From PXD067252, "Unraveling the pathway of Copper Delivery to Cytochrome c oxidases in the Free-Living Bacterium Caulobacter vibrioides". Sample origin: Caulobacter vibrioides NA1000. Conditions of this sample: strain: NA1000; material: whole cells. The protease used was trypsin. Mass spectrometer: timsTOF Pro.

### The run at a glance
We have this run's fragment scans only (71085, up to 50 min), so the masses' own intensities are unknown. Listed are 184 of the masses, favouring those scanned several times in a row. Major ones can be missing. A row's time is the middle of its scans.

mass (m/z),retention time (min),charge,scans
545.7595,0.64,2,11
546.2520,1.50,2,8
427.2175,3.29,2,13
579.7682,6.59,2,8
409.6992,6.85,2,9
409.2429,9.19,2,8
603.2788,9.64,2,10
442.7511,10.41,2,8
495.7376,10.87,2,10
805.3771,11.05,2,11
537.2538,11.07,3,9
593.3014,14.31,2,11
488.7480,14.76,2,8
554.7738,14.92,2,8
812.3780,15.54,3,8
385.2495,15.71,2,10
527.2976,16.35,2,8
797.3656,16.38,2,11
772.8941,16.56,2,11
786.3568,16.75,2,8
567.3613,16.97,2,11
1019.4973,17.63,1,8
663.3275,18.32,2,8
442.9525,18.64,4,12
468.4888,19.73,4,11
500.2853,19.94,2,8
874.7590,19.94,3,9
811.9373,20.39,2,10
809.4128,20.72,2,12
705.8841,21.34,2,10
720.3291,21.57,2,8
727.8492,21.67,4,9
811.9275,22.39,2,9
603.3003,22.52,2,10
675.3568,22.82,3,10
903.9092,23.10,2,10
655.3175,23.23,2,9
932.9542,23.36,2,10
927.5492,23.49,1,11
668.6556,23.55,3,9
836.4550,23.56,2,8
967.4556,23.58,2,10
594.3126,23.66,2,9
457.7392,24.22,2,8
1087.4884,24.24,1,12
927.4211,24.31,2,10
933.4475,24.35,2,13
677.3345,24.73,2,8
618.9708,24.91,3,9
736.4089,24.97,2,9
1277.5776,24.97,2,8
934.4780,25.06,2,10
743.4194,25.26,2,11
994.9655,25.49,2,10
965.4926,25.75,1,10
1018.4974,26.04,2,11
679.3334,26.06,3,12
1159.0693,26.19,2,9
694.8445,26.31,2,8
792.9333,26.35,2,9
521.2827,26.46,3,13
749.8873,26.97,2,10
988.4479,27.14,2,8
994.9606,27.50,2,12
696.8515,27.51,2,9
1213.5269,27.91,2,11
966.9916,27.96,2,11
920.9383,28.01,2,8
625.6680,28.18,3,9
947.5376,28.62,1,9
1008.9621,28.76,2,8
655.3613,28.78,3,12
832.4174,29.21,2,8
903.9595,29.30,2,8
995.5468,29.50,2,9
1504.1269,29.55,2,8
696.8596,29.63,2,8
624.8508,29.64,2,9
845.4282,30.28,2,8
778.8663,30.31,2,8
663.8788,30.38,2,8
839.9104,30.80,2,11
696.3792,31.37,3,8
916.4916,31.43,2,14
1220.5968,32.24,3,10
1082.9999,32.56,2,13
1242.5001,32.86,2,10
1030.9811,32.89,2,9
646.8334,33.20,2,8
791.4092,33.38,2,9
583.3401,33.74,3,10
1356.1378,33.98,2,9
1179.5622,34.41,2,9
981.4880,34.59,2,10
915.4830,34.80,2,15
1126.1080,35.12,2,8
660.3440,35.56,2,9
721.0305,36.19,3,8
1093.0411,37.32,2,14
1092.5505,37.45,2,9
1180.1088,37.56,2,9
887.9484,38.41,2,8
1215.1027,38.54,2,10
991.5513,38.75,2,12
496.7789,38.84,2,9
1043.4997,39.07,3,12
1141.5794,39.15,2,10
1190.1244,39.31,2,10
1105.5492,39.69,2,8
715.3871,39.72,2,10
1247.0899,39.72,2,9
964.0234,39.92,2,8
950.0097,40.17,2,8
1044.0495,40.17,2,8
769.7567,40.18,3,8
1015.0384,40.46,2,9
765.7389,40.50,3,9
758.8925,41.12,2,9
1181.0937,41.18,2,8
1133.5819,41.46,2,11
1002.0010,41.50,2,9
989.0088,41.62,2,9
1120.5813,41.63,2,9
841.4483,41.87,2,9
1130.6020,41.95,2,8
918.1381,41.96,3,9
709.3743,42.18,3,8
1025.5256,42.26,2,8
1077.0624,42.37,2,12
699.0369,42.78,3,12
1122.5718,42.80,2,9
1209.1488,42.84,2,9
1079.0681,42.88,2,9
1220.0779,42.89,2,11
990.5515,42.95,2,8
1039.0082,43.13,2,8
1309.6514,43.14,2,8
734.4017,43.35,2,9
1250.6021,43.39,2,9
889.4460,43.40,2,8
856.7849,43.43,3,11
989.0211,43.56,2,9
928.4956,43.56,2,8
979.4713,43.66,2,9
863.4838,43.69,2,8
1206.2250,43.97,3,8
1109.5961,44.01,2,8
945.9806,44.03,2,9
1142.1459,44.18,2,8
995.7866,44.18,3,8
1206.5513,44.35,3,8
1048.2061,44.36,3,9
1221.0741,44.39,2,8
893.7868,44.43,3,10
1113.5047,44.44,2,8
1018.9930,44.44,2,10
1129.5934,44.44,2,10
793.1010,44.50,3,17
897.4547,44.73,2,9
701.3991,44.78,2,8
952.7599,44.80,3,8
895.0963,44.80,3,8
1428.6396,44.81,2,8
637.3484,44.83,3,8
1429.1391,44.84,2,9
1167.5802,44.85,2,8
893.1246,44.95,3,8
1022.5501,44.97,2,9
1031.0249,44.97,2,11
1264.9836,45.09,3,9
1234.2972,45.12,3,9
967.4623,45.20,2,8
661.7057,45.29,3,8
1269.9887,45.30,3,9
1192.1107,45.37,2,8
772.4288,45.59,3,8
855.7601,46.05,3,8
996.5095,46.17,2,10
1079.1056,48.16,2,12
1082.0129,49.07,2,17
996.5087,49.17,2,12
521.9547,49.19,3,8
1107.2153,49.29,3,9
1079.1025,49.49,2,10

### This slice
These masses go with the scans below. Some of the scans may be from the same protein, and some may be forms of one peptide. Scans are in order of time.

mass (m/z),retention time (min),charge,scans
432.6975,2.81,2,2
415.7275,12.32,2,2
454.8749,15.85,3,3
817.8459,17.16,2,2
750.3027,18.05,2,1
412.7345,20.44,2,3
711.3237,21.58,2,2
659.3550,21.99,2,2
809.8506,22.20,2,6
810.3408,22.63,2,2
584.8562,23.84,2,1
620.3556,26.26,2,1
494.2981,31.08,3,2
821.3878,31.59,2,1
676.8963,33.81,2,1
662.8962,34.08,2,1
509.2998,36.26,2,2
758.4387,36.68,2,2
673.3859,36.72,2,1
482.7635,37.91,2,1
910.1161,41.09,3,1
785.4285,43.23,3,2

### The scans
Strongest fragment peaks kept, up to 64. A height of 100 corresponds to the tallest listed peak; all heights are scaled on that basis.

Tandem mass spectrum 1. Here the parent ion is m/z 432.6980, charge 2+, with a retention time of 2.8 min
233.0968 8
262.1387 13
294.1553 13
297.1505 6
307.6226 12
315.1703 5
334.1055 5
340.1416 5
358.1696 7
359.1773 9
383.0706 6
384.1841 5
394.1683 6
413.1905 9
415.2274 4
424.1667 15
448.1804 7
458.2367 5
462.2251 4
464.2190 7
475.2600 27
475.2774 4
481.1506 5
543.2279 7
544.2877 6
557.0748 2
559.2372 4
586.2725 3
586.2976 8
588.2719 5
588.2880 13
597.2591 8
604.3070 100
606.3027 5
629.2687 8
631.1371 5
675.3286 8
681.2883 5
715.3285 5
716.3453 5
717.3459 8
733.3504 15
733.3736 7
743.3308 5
Leading candidate: MEEGKDR - high, 95%
Source protein: Cation/multidrug efflux pump acrB4 (acrB4, A0A0H3C9A9)
What each peak is:
mz,ion
233.0968,a2
358.1696,y6-H2O^2+
458.2367,y4-NH3
475.2600,y4
586.2976,y5-H2O
604.3070,y5
715.3285,y6-H2O
733.3504,y6

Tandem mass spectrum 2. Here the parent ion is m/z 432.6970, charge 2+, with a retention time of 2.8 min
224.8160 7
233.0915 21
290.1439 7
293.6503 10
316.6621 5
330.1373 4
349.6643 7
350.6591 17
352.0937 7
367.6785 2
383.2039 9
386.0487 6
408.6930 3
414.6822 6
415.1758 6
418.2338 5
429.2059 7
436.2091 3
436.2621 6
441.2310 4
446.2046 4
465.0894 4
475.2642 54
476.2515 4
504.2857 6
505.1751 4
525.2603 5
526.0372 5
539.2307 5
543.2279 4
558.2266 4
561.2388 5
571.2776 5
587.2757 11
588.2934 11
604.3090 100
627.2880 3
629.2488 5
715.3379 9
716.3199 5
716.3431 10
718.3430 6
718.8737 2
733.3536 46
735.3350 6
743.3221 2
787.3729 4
The same precursor as scan 1 and at about the same time. Recurring here: scan 1's y4, y5 and y6.
Leading candidate: MEEGKDR - very high, 99%
Source protein: Cation/multidrug efflux pump acrB4 (acrB4, A0A0H3C9A9)
What each peak is:
mz,ion
233.0915,a2
290.1439,y2
293.6503,y5-H2O^2+
418.2338,y3
475.2642,y4
558.2266,b5-NH3
587.2757,y5-NH3
604.3090,y5
715.3379,y6-H2O
716.3199,y6-NH3
733.3536,y6

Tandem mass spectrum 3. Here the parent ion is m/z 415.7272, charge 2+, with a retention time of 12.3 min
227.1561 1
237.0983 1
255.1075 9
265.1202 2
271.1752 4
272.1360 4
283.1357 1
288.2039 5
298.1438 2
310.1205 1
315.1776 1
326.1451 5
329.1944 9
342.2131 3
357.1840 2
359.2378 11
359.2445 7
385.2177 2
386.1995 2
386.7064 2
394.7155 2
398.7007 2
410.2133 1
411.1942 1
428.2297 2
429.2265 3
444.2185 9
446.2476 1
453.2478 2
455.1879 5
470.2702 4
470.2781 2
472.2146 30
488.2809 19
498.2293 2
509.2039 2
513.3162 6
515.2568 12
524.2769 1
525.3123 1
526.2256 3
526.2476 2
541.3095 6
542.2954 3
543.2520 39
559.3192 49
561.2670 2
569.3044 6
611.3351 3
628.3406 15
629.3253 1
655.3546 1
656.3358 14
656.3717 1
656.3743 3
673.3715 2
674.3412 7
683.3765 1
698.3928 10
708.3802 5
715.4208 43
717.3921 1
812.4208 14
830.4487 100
Leading candidate: DRAEALR - very high, 99%
Source protein: DNA repair protein RecN (CCNA_02062, A0A0H3C835)
What each peak is:
mz,ion
255.1075,b2-NH3
271.1752,y2-NH3
272.1360,b2
288.2039,y2
315.1776,a3
326.1451,b3-NH3
342.2131,y3-NH3
359.2378,y3
444.2185,a4
455.1879,b4-NH3
470.2702,y4-H2O
472.2146,b4
488.2809,y4
515.2568,a5
526.2256,b5-NH3
541.3095,y5-H2O
542.2954,y5-NH3
543.2520,b5
559.3192,y5
628.3406,a6
656.3358,b6
698.3928,y6-NH3
715.4208,y6
830.4487,parent

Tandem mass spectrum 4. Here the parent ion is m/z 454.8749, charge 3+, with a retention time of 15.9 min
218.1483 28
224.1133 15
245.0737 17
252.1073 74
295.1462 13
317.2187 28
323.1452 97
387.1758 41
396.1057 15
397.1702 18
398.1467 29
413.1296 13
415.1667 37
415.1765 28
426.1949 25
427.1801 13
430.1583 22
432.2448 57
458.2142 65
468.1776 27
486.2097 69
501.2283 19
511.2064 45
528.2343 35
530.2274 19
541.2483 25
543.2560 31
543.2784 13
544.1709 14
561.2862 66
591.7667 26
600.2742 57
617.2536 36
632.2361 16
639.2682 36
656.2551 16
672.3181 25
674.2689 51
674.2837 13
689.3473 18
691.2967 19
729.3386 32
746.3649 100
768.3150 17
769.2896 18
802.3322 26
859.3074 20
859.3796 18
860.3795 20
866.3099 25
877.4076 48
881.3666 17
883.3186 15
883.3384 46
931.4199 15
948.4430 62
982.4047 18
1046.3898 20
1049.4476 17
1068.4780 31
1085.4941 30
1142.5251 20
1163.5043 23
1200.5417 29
Leading candidate: YGGHAMGQEDVAK - very high, 99%
Source protein: Acetylglutamate kinase (argB, B8GYF5)
What each peak is:
mz,ion
218.1483,y2
252.1073,internal-GGH
317.2187,y3
323.1452,internal-GGHA
387.1758,a4
415.1765,b4
430.1583,internal-GQED
432.2448,y4
458.2142,a5
486.2097,b5
543.2560,y10^2+
543.2784,y5-H2O
561.2862,y5
591.7667,y12-NH3^2+
600.2742,y12^2+
617.2536,b6
656.2551,b7-H2O
672.3181,y6-NH3
674.2689,b7
689.3473,y6
729.3386,y7-NH3
746.3649,y7
802.3322,b8
860.3795,y8-NH3
877.4076,y8
931.4199,y9-NH3
948.4430,y9
1046.3898,b10
1068.4780,y10-NH3
1085.4941,y10
1142.5251,y11

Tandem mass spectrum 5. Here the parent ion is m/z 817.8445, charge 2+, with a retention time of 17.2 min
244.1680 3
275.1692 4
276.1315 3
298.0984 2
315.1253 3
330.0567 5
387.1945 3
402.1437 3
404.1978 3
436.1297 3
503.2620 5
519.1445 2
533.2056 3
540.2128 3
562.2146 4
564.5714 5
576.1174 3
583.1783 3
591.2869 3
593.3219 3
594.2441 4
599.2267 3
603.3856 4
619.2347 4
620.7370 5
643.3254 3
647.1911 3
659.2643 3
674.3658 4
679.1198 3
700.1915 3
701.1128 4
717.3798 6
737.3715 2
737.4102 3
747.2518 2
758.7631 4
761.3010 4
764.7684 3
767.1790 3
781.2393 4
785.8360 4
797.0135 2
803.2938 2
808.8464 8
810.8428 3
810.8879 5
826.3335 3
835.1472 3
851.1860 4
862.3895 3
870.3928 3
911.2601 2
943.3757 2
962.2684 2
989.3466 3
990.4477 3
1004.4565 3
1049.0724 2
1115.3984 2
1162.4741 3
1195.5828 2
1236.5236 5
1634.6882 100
Leading candidate: C(cam)HTIM(ox)NC(cam)AQVC(cam)PK - high, 90%
Source protein: Succinate dehydrogenase iron-sulfur subunit (CCNA_03641, A0A0H3CC40)
What each peak is:
mz,ion
244.1680,y2
298.0984,b2
404.1978,y3
503.2620,y4
659.2643,b5
808.8464,parent-H2O^2+
862.3895,y7
1115.3984,b9-NH3
1634.6882,parent

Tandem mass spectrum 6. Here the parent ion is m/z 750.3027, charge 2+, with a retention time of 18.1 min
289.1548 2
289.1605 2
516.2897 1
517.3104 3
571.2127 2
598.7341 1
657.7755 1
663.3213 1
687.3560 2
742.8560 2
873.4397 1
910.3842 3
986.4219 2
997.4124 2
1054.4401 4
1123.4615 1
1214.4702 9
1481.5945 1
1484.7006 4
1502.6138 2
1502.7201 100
Leading candidate: EGVC(cam)GSC(cam)SM(ox)NIGGR - very high, 99%
Source protein: Succinate dehydrogenase iron-sulfur subunit (CCNA_03641, A0A0H3CC40)
What each peak is:
mz,ion
289.1605,y3
516.2897,y5
598.7341,y11-H2O^2+
663.3213,y6
910.3842,y8
997.4124,y9
1054.4401,y10
1214.4702,y11

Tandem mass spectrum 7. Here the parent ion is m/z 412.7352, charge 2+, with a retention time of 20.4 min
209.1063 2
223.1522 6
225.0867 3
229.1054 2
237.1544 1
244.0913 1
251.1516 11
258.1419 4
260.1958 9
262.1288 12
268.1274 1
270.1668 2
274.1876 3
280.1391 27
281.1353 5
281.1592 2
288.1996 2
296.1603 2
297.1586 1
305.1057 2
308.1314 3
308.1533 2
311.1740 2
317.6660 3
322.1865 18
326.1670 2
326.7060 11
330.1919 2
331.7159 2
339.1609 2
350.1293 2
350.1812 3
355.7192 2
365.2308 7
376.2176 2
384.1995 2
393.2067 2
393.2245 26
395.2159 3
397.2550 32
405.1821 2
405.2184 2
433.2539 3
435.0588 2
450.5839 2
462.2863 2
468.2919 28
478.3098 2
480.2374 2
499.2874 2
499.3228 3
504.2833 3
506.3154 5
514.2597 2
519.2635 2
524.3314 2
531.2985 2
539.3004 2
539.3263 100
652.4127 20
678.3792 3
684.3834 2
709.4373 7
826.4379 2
Leading candidate: DGLAAHLK - very high, 99%
Source protein: 3-amino-5-hydroxybenzoic acid synthase family (CCNA_03726, A0A0H3CCY7)
What each peak is:
mz,ion
251.1516,internal-HL
258.1419,a3
260.1958,y2
268.1274,b3-H2O
270.1668,y5^2+
280.1391,internal-AAH
322.1865,internal-AHL
326.7060,y6^2+
339.1609,b4-H2O
393.2245,internal-LAAH
397.2550,y3
468.2919,y4
539.3263,y5
652.4127,y6
709.4373,y7

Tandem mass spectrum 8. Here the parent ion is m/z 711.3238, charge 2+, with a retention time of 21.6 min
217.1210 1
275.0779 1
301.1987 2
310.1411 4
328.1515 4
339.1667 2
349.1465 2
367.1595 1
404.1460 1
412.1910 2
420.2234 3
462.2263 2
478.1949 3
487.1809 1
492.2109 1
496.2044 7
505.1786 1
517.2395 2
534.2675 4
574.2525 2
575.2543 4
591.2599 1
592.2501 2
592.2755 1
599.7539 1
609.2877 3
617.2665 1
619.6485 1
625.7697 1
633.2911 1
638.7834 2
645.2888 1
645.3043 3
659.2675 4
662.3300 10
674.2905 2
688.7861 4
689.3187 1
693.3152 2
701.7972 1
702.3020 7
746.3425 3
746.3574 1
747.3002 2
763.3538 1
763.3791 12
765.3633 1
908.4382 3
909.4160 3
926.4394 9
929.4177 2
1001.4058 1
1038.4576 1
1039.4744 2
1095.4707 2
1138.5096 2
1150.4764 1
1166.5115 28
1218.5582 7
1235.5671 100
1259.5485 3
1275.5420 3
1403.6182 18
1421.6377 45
Leading candidate: no peptide assigned

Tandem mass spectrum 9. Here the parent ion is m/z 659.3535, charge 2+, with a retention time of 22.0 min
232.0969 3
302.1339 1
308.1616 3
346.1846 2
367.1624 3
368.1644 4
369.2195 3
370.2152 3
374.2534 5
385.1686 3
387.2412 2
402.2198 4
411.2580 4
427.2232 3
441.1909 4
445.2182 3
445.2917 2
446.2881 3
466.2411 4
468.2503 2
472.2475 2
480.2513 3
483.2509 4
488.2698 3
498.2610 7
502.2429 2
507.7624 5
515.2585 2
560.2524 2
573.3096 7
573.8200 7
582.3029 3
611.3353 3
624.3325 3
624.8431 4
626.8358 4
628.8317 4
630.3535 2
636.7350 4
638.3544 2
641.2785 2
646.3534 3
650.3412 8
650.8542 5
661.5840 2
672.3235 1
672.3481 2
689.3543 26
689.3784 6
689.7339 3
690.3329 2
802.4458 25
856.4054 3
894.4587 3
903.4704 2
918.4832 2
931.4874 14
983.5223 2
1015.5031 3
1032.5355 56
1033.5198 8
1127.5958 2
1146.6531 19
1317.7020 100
Leading candidate: ATITEIDEAKAR - very high, 99%
Source protein: 3-hydroxybutyryl-CoA dehydratase (CCNA_00741, A0A0H3C6G7)
What each peak is:
mz,ion
369.2195,b4-H2O
374.2534,y3
445.2917,y4
466.2411,y8^2+
498.2610,b5-H2O
507.7624,y9-H2O^2+
573.3096,y10^2+
611.3353,b6-H2O
650.3412,parent-H2O^2+
672.3235,y6-NH3
689.3543,y6
802.4458,y7
931.4874,y8
1015.5031,y9-NH3
1032.5355,y9
1127.5958,y10-H2O
1317.7020,parent

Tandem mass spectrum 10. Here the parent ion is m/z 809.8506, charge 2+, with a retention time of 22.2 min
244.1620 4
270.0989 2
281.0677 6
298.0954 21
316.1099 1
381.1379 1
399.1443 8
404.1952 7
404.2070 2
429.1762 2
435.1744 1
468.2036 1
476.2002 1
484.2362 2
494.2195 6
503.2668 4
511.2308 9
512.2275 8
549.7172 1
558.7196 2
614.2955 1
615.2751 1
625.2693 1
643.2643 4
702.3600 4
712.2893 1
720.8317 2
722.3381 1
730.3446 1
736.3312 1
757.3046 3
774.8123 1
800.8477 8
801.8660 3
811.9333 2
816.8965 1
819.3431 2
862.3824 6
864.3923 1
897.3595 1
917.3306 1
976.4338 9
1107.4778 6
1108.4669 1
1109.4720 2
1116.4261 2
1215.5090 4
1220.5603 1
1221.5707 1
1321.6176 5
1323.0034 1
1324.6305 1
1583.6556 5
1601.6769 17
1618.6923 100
Compared with scan 5, the neutral mass is about 15.99 Da lighter. The peaks in common include that scan's b2, y2, y3, y4 and y7. Moved by the same mass: scan 5's b5 to 643.2643.
Leading candidate: C(cam)HTIMNC(cam)AQVC(cam)PK - very high, 99%
Source protein: Succinate dehydrogenase iron-sulfur subunit (CCNA_03641, A0A0H3CC40)
What each peak is:
mz,ion
244.1620,y2
270.0989,a2
298.0954,b2
381.1379,b3-H2O
399.1443,b3
404.1952,y3
484.2362,a4
494.2195,b4-H2O
503.2668,y4
512.2275,b4
549.7172,b9-H2O^2+
558.7196,b9^2+
614.2955,y5-NH3
615.2751,a5
625.2693,b5-H2O
643.2643,b5
702.3600,y6
720.8317,y12-H2O^2+
757.3046,b6
800.8477,parent-H2O^2+
862.3824,y7
917.3306,b7
976.4338,y8
1107.4778,y9
1116.4261,b9
1215.5090,b10
1220.5603,y10
1221.5707,y10 isotope
1321.6176,y11
1618.6923,parent

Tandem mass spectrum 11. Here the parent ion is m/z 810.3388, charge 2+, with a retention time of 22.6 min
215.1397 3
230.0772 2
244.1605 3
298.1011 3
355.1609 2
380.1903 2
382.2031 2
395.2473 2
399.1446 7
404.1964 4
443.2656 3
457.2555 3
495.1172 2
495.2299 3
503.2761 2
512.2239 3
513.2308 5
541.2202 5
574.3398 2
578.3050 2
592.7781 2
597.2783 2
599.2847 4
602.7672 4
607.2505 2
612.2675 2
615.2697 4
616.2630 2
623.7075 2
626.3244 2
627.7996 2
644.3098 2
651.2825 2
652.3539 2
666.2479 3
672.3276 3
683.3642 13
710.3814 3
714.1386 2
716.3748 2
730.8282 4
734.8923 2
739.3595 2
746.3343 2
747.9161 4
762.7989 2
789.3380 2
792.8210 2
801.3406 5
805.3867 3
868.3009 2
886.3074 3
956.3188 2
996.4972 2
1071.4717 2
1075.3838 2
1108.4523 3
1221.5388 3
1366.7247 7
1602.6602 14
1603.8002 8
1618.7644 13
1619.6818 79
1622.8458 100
Leading candidate: unknown

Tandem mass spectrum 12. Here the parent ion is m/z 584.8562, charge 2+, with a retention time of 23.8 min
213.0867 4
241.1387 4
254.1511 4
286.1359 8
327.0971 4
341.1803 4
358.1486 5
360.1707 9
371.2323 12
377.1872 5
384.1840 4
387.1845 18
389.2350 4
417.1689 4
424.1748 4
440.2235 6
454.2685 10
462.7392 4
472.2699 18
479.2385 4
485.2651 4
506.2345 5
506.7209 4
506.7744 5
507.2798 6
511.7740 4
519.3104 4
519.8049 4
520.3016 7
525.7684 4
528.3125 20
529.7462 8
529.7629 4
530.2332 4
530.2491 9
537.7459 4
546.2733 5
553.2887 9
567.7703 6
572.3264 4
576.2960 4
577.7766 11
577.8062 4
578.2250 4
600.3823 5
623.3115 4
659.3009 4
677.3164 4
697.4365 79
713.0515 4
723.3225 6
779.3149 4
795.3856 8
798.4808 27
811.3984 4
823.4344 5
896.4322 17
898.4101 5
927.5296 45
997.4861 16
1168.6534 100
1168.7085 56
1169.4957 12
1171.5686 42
Leading candidate: IKETPIVVGGR - very high, 99%
Source protein: Cation/multidrug efflux pump acrB4 (acrB4, A0A0H3C9A9)
What each peak is:
mz,ion
371.2323,b3
454.2685,b4-H2O
472.2699,b4
519.3104,y10-H2O^2+
519.8049,y10-NH3^2+
528.3125,y10^2+
600.3823,y6
697.4365,y7
798.4808,y8
927.5296,y9
1168.7085,parent

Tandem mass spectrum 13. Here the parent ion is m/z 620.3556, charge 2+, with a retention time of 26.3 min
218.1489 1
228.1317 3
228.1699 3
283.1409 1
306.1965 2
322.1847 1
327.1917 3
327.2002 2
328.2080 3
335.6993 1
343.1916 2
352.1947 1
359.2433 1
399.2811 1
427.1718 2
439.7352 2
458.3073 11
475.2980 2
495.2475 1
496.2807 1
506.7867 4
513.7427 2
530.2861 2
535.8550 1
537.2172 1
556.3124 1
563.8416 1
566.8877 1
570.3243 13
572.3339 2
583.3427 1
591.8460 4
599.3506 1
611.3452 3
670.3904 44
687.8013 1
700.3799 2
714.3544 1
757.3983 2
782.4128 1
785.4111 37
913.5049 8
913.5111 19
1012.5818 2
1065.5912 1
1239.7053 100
Leading candidate: GGLVKDPDVIAR - very high, 99%
Source protein: rRNA methylase (CCNA_01385, A0A0H3C7Y8)
What each peak is:
mz,ion
228.1317,b3
228.1699,internal-VK
327.2002,b4
335.6993,y6^2+
359.2433,y3
458.3073,y4
506.7867,y9^2+
556.3124,y5-NH3
570.3243,b6
583.3427,y11-NH3^2+
591.8460,y11^2+
611.3452,parent-H2O^2+
670.3904,y6
782.4128,b8
785.4111,y7
913.5111,y8
1012.5818,y9
1065.5912,b11
1239.7053,parent

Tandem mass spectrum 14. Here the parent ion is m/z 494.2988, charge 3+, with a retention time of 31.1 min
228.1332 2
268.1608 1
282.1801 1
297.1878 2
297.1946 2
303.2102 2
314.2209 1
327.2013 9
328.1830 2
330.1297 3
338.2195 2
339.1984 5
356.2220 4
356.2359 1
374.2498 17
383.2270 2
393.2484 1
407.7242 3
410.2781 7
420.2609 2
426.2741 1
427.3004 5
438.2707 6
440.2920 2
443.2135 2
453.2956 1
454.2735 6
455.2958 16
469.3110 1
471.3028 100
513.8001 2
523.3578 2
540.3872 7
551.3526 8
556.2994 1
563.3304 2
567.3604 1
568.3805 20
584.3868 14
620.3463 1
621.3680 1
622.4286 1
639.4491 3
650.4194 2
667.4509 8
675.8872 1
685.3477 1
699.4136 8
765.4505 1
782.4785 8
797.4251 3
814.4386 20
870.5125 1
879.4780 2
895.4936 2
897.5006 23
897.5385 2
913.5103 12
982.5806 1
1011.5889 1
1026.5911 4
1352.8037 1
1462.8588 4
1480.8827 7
Leading candidate: KLNVLVDDLPAKR - very high, 99%
Source protein: DNA repair protein RecN (CCNA_02062, A0A0H3C835)
What each peak is:
mz,ion
228.1332,internal-LN
282.1801,internal-LPA
303.2102,y2
327.2013,internal-LNV
330.1297,internal-VDD
338.2195,b3-H2O
339.1984,b3-NH3
374.2498,y3
383.2270,b7-NH3^2+
407.7242,y7^2+
410.2781,internal-LPAK
427.3004,a4
438.2707,b4-NH3
443.2135,internal-LVDD
453.2956,y4-H2O
454.2735,y4-NH3
455.2958,b4
471.3028,y4
513.8001,y9^2+
540.3872,a5
551.3526,b5-NH3
563.3304,y10^2+
567.3604,y5-NH3
568.3805,b5
584.3868,y5
639.4491,a6
650.4194,b6-NH3
667.4509,b6
699.4136,y6
765.4505,b7-NH3
782.4785,b7
814.4386,y7
895.4936,y8-H2O
897.5006,b8
913.5103,y8
1026.5911,y9
1480.8827,parent

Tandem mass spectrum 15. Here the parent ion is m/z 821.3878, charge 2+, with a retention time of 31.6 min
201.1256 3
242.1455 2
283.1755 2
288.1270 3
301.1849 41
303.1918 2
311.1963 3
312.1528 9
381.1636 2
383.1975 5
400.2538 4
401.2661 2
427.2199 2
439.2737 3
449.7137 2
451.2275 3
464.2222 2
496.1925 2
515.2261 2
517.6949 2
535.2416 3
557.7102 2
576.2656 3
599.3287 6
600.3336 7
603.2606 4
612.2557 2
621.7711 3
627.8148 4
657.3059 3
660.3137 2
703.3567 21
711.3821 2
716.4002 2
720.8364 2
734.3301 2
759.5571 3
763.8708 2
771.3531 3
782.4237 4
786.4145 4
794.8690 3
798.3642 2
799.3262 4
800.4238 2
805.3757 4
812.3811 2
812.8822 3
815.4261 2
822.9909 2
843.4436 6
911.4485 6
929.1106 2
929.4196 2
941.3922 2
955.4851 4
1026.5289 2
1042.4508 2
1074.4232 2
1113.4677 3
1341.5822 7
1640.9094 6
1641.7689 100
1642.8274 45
Leading candidate: N(deam)TLAC(cam)THGWAEVPGK - very high, 98%
Source protein: Succinate dehydrogenase iron-sulfur subunit (CCNA_03641, A0A0H3CC40)
What each peak is:
mz,ion
283.1755,y3-H2O
301.1849,y3
312.1528,b3-H2O
381.1636,internal-HGW
383.1975,b4-H2O
400.2538,y4
600.3336,y6
621.7711,b11^2+
763.8708,y14^2+
786.4145,y7
799.3262,b7
812.3811,parent-H2O^2+
812.8822,parent-NH3^2+
843.4436,y8
1042.4508,b9
1113.4677,b10
1341.5822,b12
1641.7689,parent

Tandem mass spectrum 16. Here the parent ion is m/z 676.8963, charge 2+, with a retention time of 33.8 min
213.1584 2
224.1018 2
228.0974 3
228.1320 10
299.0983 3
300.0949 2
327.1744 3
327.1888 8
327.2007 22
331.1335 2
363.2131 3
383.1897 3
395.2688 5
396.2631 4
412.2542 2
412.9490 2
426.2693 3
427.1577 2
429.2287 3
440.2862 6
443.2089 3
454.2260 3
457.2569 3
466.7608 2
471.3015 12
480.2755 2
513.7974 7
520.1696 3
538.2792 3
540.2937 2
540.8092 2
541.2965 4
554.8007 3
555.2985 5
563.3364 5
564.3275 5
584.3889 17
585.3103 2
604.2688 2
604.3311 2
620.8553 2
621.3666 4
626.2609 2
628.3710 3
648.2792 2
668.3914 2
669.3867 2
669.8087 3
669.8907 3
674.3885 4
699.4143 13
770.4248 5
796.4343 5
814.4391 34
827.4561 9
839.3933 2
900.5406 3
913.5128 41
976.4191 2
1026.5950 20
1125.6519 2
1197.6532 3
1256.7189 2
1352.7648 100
Against scan 14, the neutral mass is about 128.10 Da lighter. Recurring here: that scan's y4, y5, y6, y7, y8, y9, y9^2+ and y10^2+. Moved by the same mass: scan 14's b4 to 327.2007 (b3 here), b5 to 440.2862 (b4 here).
Leading candidate: LNVLVDDLPAKR - very high, 99%
Source protein: DNA repair protein RecN (CCNA_02062, A0A0H3C835)
What each peak is:
mz,ion
213.1584,internal-VL
228.1320,b2
327.2007,b3
426.2693,internal-NVLV
440.2862,b4
443.2089,internal-LVDD
457.2569,y8^2+
471.3015,y4
513.7974,y9^2+
563.3364,y10^2+
584.3889,y5
668.3914,parent-NH3^2+
699.4143,y6
796.4343,y7-H2O
814.4391,y7
913.5128,y8
1026.5950,y9
1125.6519,y10

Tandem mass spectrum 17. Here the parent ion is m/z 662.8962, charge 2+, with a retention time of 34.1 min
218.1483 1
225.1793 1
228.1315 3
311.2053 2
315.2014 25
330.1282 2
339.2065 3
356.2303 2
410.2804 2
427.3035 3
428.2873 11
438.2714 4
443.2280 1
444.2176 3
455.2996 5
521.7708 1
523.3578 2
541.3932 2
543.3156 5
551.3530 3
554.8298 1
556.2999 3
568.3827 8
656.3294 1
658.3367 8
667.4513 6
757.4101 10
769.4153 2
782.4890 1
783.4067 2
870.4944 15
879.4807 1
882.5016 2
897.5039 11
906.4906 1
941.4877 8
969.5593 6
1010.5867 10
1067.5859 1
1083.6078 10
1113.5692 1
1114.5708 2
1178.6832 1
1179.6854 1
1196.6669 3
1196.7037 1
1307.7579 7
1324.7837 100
Against scan 14, this peptide measures about 156.10 Da lighter. Recurring here: that scan's b4, b5, b6, b7 and b8. Moved by the same mass: that scan's y3 to 218.1483 (y2 here), y4 to 315.2014 (y3 here), y5 to 428.2873 (y4 here), y6 to 543.3156 (y5 here), y7 to 658.3367 (y6 here).
Leading candidate: KLNVLVDDLPAK - very high, 99%
Source protein: DNA repair protein RecN (CCNA_02062, A0A0H3C835)
What each peak is:
mz,ion
218.1483,y2
315.2014,y3
330.1282,internal-VDD
339.2065,b3-NH3
356.2303,b3
427.3035,a4
428.2873,y4
438.2714,b4-NH3
455.2996,b4
543.3156,y5
551.3530,b5-NH3
568.3827,b5
658.3367,y6
667.4513,b6
757.4101,y7
782.4890,b7
870.4944,y8
897.5039,b8
969.5593,y9
1010.5867,b9
1083.6078,y10
1178.6832,b11
1179.6854,b11 isotope
1196.7037,y11
1324.7837,parent

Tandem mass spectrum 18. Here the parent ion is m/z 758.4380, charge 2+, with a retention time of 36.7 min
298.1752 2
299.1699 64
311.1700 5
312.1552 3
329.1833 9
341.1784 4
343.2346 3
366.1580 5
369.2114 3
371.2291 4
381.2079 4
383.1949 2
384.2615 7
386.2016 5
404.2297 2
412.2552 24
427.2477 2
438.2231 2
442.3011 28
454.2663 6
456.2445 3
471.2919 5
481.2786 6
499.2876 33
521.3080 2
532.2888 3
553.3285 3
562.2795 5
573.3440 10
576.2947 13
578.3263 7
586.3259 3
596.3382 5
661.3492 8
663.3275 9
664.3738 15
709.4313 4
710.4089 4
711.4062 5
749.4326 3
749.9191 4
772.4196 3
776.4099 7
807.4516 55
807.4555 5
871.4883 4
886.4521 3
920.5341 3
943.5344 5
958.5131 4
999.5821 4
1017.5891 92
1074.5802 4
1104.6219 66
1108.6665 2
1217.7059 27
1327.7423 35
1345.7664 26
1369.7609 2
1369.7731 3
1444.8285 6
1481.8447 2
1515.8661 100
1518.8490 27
Leading candidate: AVQISPLPHMPVVK - very high, 99%
Source protein: Succinate dehydrogenase iron-sulfur subunit (CCNA_03641, A0A0H3CC40)
What each peak is:
mz,ion
298.1752,internal-ISP
299.1699,b3
311.1700,internal-QIS-H2O
329.1833,internal-QIS
366.1580,internal-PHM
384.2615,a4
404.2297,y7^2+
412.2552,b4
442.3011,y4
471.2919,a5
481.2786,b5-H2O
499.2876,b5
562.2795,internal-PHMPV
573.3440,y5
576.2947,internal-PLPHM
578.3263,b6-H2O
586.3259,b11^2+
596.3382,b6
661.3492,internal-PHMPVV
664.3738,y12-H2O^2+
709.4313,b7
710.4089,y6
749.4326,parent-H2O^2+
749.9191,parent-NH3^2+
807.4555,y7
920.5341,y8
943.5344,b9
1017.5891,y9
1074.5802,b10
1104.6219,y10
1217.7059,y11
1327.7423,y12-H2O
1345.7664,y12
1369.7609,b13
1444.8285,y13
1515.8661,parent

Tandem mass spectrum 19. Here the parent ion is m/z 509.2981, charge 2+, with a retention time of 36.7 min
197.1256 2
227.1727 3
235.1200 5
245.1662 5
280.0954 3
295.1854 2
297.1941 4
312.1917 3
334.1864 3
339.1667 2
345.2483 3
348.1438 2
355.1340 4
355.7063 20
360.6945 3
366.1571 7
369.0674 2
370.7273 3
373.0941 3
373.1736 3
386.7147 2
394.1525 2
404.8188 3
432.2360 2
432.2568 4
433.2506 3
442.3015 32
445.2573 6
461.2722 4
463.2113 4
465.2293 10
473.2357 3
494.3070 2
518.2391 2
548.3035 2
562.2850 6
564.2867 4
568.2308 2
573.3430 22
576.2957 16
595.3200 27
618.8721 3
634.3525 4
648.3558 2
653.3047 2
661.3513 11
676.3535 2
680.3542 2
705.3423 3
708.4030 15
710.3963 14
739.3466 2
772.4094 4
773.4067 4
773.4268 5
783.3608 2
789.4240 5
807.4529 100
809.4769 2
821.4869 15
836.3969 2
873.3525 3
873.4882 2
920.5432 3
Against scan 18, the neutral mass is about 498.28 Da lighter. Shared peaks include scan 18's y4, y5, y6, y7 and y8. Shifted by that mass: scan 18's b9 to 445.2573 (b4 here), b10 to 576.2957 (b5 here).
Leading candidate: PLPHMPVVK - very high, 99%
Source protein: Succinate dehydrogenase iron-sulfur subunit (CCNA_03641, A0A0H3CC40)
What each peak is:
mz,ion
235.1200,internal-PH
345.2483,y3
355.7063,y6^2+
366.1571,internal-PHM
386.7147,b7^2+
442.3015,y4
445.2573,b4
463.2113,internal-PHMP
465.2293,internal-HMPV
548.3035,a5
573.3430,y5
576.2957,b5
661.3513,internal-PHMPVV
710.3963,y6
772.4094,b7
807.4529,y7
920.5432,y8

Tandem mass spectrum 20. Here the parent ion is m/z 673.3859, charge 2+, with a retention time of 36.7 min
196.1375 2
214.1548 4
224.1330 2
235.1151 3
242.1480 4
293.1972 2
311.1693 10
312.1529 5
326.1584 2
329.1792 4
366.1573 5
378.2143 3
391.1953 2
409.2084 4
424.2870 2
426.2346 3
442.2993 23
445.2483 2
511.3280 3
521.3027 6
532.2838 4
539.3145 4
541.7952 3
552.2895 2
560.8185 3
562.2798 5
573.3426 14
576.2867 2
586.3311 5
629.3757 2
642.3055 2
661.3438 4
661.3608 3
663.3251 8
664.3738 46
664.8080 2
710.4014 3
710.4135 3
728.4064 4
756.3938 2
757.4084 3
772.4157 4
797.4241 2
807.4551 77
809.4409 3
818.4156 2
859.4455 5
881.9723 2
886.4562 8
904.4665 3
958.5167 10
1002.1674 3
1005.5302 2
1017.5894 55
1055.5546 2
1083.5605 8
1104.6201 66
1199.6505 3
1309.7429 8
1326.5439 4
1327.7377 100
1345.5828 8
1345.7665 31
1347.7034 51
Against scan 18, the neutral mass is about 170.10 Da lighter. Recurring here: that scan's y4, y5, y6, y7, y9 and y10. Shifted by that mass: scan 18's b4 to 242.1480 (b2 here), b5 to 329.1792 (b3 here), b6 to 426.2346 (b4 here), b7 to 539.3145 (b5 here), b10 to 904.4665 (b8 here).
Leading candidate: QISPLPHMPVVK - very high, 99%
Source protein: Succinate dehydrogenase iron-sulfur subunit (CCNA_03641, A0A0H3CC40)
What each peak is:
mz,ion
214.1548,a2
242.1480,b2
311.1693,b3-H2O
312.1529,b3-NH3
329.1792,b3
366.1573,internal-PHM
378.2143,b7-H2O^2+
409.2084,b4-NH3
424.2870,y4-H2O
426.2346,b4
442.2993,y4
521.3027,b5-H2O
539.3145,b5
541.7952,b10-H2O^2+
562.2798,internal-PHMPV
573.3426,y5
661.3438,internal-PHMPVV
664.3738,parent-H2O^2+
710.4014,y6
756.3938,b7-NH3
807.4551,y7
886.4562,b8-H2O
904.4665,b8
1017.5894,y9
1083.5605,b10-NH3
1104.6201,y10
1199.6505,b11
1345.7665,parent

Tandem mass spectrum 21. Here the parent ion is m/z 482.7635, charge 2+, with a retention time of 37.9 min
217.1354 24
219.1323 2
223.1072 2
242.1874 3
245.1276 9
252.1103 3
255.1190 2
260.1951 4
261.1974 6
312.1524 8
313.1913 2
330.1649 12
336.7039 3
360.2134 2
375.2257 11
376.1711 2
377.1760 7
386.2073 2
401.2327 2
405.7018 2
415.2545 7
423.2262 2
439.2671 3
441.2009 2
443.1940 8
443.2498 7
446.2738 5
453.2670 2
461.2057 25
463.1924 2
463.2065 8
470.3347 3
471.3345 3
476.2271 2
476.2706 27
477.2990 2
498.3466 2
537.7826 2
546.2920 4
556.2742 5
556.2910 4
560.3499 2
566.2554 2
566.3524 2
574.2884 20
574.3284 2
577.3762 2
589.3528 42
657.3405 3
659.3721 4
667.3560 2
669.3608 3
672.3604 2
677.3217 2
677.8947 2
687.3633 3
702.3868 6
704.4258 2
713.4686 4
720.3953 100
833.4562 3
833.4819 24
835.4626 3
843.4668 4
Leading candidate: MLMLTDIK - very high, 99%
Source protein: Acetylglutamate kinase (argB, B8GYF5)
What each peak is:
mz,ion
217.1354,a2
242.1874,y2-H2O
245.1276,b2
260.1951,y2
312.1524,internal-LTD-H2O
330.1649,internal-LTD
375.2257,y3
376.1711,b3
443.2498,internal-LTDI
461.2057,internal-MLTD
476.2706,y4
589.3528,y5
702.3868,y6-H2O
720.3953,y6
833.4819,y7

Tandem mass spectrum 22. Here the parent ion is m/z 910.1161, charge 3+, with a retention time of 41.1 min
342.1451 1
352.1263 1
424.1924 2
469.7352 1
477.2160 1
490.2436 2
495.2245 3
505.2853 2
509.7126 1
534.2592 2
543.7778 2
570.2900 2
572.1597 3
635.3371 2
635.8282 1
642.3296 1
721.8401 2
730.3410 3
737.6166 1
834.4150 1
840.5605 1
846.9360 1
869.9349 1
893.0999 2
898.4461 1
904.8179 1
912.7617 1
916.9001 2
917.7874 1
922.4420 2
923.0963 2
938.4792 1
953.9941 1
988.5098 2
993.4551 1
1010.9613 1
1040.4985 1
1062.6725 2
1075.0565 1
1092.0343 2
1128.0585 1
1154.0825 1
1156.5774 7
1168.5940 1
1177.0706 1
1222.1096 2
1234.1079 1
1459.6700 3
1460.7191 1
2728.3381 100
Leading candidate: GATGHASATAIFALPADHPAFAYLDDK - high, 90%
Source protein: DNA repair protein RecN (CCNA_02062, A0A0H3C835)
What each peak is:
mz,ion
424.1924,b5
469.7352,b11^2+
477.2160,b6-H2O
490.2436,y4
495.2245,b6
534.2592,b12-H2O^2+
635.3371,b14^2+
721.8401,y13-NH3^2+
730.3410,y13^2+
938.4792,b11
1156.5774,b13
1234.1079,b25^2+
1459.6700,y13
2728.3381,parent

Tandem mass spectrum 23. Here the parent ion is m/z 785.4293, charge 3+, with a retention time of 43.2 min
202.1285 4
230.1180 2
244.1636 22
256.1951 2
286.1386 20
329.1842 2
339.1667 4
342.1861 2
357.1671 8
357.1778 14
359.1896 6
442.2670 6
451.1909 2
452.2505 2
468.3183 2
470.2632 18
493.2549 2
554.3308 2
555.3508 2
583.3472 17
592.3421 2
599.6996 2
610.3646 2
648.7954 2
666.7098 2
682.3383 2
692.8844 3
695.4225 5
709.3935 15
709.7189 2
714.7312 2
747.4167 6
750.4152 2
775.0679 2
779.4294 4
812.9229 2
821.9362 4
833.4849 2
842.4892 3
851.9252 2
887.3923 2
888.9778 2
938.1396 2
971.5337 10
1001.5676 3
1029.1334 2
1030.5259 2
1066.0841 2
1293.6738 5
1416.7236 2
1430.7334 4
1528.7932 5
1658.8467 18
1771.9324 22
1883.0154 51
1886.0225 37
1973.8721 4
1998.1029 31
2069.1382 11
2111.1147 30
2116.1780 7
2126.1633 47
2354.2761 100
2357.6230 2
Leading candidate: DLGALLLEVHGQHETVGLLDPK - very high, 99%
Source protein: DNA repair protein RecN (CCNA_02062, A0A0H3C835)
What each peak is:
mz,ion
244.1636,y2
286.1386,b3
329.1842,a4
339.1667,b4-H2O
357.1778,b4
359.1896,y3
442.2670,a5
452.2505,b5-H2O
470.2632,b5
555.3508,a6
583.3472,b6
709.3935,y20^3+
779.4294,parent-H2O^3+
842.4892,y8
971.5337,y9
1293.6738,y12
1430.7334,y13
1658.8467,y15
1771.9324,y16
1883.0154,b18
1998.1029,y18
2069.1382,y19
2111.1147,b20
2126.1633,y20
2354.2761,parent

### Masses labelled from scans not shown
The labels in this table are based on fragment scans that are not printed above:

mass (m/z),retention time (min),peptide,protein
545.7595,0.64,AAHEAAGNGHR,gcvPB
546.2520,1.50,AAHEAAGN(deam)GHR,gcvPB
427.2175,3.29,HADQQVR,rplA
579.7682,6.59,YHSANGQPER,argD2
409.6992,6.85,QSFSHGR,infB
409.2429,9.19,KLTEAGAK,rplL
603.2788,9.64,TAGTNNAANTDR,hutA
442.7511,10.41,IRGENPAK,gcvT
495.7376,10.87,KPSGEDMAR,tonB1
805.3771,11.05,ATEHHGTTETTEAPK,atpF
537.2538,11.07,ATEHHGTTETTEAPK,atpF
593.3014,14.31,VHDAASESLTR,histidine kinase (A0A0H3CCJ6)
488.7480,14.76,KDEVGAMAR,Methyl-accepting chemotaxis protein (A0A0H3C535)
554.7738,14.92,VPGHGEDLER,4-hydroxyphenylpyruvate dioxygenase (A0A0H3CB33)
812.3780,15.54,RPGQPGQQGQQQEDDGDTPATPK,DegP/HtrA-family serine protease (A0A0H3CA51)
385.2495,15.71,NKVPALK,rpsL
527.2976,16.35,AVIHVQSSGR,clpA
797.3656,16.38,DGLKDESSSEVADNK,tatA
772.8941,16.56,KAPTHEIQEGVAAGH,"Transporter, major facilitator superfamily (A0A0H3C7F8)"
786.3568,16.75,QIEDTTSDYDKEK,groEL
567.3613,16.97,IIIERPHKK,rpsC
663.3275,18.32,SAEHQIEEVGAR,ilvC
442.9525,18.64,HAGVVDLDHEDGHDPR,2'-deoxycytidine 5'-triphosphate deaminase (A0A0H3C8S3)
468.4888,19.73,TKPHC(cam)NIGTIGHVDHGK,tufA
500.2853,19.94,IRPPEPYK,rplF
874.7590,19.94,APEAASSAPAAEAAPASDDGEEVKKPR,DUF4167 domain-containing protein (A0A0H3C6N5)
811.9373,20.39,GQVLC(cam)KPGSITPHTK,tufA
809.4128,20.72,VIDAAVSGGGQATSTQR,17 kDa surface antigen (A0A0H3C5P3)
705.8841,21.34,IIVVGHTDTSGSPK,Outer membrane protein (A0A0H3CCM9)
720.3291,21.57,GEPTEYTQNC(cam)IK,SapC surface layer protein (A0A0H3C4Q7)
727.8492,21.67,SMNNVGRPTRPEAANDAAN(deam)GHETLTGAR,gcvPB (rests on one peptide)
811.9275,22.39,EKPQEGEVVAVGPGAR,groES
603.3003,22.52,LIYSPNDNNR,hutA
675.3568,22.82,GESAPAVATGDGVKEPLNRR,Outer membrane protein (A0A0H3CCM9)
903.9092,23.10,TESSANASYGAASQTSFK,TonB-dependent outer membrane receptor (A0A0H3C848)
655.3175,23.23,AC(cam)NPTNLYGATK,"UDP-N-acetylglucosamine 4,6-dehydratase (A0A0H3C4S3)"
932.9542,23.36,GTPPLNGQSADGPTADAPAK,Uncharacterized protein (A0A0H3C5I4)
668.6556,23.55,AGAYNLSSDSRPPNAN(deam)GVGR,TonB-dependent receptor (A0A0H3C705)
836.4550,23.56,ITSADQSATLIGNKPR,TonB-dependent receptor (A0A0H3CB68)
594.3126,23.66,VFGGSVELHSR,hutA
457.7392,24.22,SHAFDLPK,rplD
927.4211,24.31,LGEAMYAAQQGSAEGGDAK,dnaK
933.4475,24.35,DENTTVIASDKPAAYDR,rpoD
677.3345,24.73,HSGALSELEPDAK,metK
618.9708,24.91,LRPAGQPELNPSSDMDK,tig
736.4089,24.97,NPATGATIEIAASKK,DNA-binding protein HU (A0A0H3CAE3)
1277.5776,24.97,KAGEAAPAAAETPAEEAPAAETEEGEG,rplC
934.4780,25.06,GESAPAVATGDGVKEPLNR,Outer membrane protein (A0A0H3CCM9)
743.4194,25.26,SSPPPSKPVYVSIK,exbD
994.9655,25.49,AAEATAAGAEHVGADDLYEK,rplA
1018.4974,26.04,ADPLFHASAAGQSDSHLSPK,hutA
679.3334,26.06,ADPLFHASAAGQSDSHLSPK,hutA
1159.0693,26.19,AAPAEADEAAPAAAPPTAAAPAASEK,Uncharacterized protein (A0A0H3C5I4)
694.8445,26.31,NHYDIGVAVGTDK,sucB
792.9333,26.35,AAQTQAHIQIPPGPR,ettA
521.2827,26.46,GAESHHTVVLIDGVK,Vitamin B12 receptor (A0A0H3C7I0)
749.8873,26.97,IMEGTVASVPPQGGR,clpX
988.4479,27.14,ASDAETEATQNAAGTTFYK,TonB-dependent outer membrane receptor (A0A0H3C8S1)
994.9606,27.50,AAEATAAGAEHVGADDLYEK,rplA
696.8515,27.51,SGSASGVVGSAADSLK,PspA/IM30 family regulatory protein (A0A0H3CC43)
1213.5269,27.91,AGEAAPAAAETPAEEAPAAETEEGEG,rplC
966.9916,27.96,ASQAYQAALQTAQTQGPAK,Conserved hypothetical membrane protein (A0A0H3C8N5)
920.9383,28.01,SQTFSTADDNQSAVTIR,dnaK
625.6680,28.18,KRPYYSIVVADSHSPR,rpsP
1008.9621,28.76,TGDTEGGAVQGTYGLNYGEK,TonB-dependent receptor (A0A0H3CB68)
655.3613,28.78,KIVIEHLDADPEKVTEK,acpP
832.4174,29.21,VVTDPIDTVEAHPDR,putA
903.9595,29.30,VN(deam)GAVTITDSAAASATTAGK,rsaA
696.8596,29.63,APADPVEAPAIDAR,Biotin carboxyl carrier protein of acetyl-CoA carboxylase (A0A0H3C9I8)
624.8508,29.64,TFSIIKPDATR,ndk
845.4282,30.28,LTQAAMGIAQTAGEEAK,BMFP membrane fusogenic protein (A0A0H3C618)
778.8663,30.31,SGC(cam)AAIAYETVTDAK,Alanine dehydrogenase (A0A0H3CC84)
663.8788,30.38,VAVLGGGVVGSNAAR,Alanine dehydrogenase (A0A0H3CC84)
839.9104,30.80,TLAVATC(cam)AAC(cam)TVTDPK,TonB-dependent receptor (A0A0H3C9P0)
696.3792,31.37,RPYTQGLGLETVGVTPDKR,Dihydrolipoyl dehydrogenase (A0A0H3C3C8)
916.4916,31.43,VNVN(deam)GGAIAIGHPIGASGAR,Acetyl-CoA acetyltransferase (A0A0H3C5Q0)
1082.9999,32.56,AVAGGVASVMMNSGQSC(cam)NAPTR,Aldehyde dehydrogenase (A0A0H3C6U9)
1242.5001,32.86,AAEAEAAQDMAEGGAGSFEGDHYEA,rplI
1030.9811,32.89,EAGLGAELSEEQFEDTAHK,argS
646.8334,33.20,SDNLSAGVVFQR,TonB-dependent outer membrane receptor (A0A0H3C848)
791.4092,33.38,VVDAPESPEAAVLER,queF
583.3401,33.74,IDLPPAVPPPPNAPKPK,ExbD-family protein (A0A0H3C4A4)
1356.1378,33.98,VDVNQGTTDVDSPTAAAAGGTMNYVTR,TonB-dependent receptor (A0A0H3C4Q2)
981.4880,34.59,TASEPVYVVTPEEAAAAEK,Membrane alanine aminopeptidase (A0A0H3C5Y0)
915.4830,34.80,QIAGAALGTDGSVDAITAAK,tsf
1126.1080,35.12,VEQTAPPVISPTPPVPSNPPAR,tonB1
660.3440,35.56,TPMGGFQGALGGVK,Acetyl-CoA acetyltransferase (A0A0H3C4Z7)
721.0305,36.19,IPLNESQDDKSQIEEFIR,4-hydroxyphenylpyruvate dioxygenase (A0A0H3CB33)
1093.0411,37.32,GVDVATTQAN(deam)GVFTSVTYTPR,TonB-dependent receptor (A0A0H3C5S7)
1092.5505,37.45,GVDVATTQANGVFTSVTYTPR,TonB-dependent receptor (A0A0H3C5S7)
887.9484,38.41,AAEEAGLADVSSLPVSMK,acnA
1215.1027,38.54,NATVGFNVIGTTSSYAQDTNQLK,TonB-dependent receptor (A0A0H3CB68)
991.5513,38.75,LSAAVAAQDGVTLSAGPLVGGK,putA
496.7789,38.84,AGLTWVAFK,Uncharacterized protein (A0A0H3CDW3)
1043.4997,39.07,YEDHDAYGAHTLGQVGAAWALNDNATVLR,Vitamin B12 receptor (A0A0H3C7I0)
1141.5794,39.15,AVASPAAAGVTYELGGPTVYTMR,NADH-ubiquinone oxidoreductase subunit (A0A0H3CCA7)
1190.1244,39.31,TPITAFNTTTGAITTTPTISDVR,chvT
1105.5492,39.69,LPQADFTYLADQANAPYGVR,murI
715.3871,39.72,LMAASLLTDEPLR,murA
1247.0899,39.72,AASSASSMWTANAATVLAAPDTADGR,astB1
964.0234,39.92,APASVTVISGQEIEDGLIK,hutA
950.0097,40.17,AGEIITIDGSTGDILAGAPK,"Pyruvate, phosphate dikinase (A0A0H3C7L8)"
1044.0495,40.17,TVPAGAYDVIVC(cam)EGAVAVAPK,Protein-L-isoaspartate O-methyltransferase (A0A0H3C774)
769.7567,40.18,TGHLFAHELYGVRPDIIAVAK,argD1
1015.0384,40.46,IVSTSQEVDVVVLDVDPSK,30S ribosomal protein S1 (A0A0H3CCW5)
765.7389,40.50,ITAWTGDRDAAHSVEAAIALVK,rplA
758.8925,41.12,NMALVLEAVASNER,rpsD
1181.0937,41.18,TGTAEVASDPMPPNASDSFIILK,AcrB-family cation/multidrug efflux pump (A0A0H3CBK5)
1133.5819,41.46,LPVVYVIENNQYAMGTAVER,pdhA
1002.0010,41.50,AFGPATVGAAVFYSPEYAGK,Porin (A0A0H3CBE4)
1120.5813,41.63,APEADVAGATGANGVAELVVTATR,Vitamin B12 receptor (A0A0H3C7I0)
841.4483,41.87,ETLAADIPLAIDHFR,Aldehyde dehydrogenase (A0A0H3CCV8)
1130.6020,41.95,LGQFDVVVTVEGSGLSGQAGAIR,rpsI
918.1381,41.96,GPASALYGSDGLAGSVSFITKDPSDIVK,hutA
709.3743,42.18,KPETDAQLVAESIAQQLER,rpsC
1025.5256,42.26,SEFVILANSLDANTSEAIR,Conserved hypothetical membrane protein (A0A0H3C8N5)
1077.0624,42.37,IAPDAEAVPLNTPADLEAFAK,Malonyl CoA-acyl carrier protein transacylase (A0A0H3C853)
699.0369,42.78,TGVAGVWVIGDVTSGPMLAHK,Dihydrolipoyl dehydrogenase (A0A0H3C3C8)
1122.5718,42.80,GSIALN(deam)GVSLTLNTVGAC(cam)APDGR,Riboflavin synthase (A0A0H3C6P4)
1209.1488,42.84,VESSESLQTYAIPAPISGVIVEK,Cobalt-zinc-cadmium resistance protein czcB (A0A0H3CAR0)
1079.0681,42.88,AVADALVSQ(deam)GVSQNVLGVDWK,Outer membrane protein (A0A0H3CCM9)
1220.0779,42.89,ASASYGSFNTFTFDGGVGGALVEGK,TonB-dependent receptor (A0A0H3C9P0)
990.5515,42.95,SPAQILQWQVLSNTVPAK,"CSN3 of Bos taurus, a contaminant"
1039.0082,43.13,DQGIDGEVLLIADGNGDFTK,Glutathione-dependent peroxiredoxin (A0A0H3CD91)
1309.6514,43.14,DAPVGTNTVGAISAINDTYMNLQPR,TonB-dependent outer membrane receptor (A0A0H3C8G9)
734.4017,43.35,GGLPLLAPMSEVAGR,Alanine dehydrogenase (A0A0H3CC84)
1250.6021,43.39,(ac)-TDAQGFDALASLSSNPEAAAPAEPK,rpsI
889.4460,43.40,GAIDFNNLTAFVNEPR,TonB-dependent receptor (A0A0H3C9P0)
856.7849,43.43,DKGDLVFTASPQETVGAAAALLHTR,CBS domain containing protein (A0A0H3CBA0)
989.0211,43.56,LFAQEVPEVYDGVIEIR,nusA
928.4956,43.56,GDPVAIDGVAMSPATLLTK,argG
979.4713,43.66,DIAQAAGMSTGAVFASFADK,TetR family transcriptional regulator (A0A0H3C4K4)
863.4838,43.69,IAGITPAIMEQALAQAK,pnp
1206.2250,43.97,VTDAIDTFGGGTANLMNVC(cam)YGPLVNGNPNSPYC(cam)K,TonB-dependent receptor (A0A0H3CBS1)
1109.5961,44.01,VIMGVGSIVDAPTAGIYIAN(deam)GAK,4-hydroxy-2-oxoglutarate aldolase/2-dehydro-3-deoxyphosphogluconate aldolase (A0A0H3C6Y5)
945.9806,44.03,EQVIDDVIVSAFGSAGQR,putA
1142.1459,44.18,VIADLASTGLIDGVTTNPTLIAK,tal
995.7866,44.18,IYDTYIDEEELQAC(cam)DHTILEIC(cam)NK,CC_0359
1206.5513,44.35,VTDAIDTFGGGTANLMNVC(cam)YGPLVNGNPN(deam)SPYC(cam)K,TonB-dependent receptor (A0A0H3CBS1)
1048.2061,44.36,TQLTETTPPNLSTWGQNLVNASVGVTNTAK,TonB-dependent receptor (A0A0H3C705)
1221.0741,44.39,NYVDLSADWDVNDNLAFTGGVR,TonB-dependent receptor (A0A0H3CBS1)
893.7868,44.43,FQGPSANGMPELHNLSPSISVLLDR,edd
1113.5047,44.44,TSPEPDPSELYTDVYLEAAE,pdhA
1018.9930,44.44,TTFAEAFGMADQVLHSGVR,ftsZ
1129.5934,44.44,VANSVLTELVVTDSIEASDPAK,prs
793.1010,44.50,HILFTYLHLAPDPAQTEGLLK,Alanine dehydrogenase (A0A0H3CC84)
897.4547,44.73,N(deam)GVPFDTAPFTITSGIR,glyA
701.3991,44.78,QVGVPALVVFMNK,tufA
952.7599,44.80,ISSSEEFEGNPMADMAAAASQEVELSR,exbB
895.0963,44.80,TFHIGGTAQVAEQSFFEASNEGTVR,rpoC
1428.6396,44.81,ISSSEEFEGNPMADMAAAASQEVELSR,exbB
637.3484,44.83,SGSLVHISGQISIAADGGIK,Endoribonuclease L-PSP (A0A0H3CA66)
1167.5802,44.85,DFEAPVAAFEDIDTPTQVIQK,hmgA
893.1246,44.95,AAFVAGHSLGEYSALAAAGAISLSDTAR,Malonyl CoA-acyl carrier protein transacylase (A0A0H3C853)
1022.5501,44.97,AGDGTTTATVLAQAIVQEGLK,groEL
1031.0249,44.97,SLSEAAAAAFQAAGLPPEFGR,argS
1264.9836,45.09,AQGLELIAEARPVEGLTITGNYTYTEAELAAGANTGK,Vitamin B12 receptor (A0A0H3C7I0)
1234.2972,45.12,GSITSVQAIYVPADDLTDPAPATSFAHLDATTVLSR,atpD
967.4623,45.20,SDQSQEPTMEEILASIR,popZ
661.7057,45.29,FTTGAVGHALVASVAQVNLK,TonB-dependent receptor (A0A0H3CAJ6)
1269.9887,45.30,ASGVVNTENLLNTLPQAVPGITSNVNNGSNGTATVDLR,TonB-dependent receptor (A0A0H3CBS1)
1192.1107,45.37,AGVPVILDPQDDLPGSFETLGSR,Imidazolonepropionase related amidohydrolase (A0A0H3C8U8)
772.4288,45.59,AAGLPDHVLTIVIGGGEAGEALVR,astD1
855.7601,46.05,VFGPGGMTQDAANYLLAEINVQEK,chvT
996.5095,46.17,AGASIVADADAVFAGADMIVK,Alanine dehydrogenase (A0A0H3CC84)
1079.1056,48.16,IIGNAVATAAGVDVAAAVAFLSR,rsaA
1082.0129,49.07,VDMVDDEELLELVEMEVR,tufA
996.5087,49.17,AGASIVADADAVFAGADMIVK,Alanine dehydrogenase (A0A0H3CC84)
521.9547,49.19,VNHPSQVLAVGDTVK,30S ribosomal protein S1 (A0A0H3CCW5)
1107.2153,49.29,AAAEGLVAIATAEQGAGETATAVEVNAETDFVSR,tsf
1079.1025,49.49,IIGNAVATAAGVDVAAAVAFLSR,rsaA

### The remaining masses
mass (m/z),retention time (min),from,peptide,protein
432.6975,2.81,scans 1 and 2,MEEGKDR,acrB4
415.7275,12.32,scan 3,DRAEALR,DNA repair protein RecN (A0A0H3C835)
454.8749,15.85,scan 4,YGGHAMGQEDVAK,argB
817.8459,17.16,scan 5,C(cam)HTIM(ox)NC(cam)AQVC(cam)PK,Succinate dehydrogenase iron-sulfur subunit (A0A0H3CC40)
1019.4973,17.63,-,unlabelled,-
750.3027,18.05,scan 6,EGVC(cam)GSC(cam)SM(ox)NIGGR,Succinate dehydrogenase iron-sulfur subunit (A0A0H3CC40)
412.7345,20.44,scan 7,DGLAAHLK,3-amino-5-hydroxybenzoic acid synthase family (A0A0H3CCY7)
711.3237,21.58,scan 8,unlabelled,-
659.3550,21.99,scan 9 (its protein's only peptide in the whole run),ATITEIDEAKAR,3-hydroxybutyryl-CoA dehydratase (A0A0H3C6G7) (rests on one peptide)
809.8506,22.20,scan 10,C(cam)HTIMNC(cam)AQVC(cam)PK,Succinate dehydrogenase iron-sulfur subunit (A0A0H3CC40)
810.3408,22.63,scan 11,unlabelled,-
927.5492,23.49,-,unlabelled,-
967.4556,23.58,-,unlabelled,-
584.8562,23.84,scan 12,IKETPIVVGGR,acrB4
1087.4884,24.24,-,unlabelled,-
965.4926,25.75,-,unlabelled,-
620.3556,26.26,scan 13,GGLVKDPDVIAR,rRNA methylase (A0A0H3C7Y8)
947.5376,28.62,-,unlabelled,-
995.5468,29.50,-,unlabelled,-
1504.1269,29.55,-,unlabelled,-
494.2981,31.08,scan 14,KLNVLVDDLPAKR,DNA repair protein RecN (A0A0H3C835)
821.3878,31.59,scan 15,N(deam)TLAC(cam)THGWAEVPGK,Succinate dehydrogenase iron-sulfur subunit (A0A0H3CC40)
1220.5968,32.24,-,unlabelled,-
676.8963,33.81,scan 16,LNVLVDDLPAKR,DNA repair protein RecN (A0A0H3C835)
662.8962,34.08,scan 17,KLNVLVDDLPAK,DNA repair protein RecN (A0A0H3C835)
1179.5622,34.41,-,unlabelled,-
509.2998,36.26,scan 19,PLPHMPVVK,Succinate dehydrogenase iron-sulfur subunit (A0A0H3CC40)
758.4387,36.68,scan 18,AVQISPLPHMPVVK,Succinate dehydrogenase iron-sulfur subunit (A0A0H3CC40)
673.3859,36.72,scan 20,QISPLPHMPVVK,Succinate dehydrogenase iron-sulfur subunit (A0A0H3CC40)
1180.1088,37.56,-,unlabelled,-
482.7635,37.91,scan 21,MLMLTDIK,argB
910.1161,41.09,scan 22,GATGHASATAIFALPADHPAFAYLDDK,DNA repair protein RecN (A0A0H3C835)
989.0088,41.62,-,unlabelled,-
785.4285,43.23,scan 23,DLGALLLEVHGQHETVGLLDPK,DNA repair protein RecN (A0A0H3C835)
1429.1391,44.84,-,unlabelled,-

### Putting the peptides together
- Scans 1, 2 and 12: 2 peptides of Cation/multidrug efflux pump acrB4 (acrB4, A0A0H3C9A9). These scans cover residues 243-253 and 415-421 of its 1032 residues.
- Scans 3, 14, 16, 17, 22 and 23: 6 peptides of DNA repair protein RecN (CCNA_02062, A0A0H3C835). These scans cover residues 58-84, 122-143, 172-178 and 324-336 of its 568 residues.
- Scans 4 and 21: 2 peptides of Acetylglutamate kinase (argB, B8GYF5). These scans cover residues 35-47 and 221-228 of its 304 residues.
- Scans 5, 6, 10, 15, 18, 19 and 20: 6 peptides of Succinate dehydrogenase iron-sulfur subunit (CCNA_03641, A0A0H3CC40). These scans cover residues 82-124 and 228-240 of its 260 residues.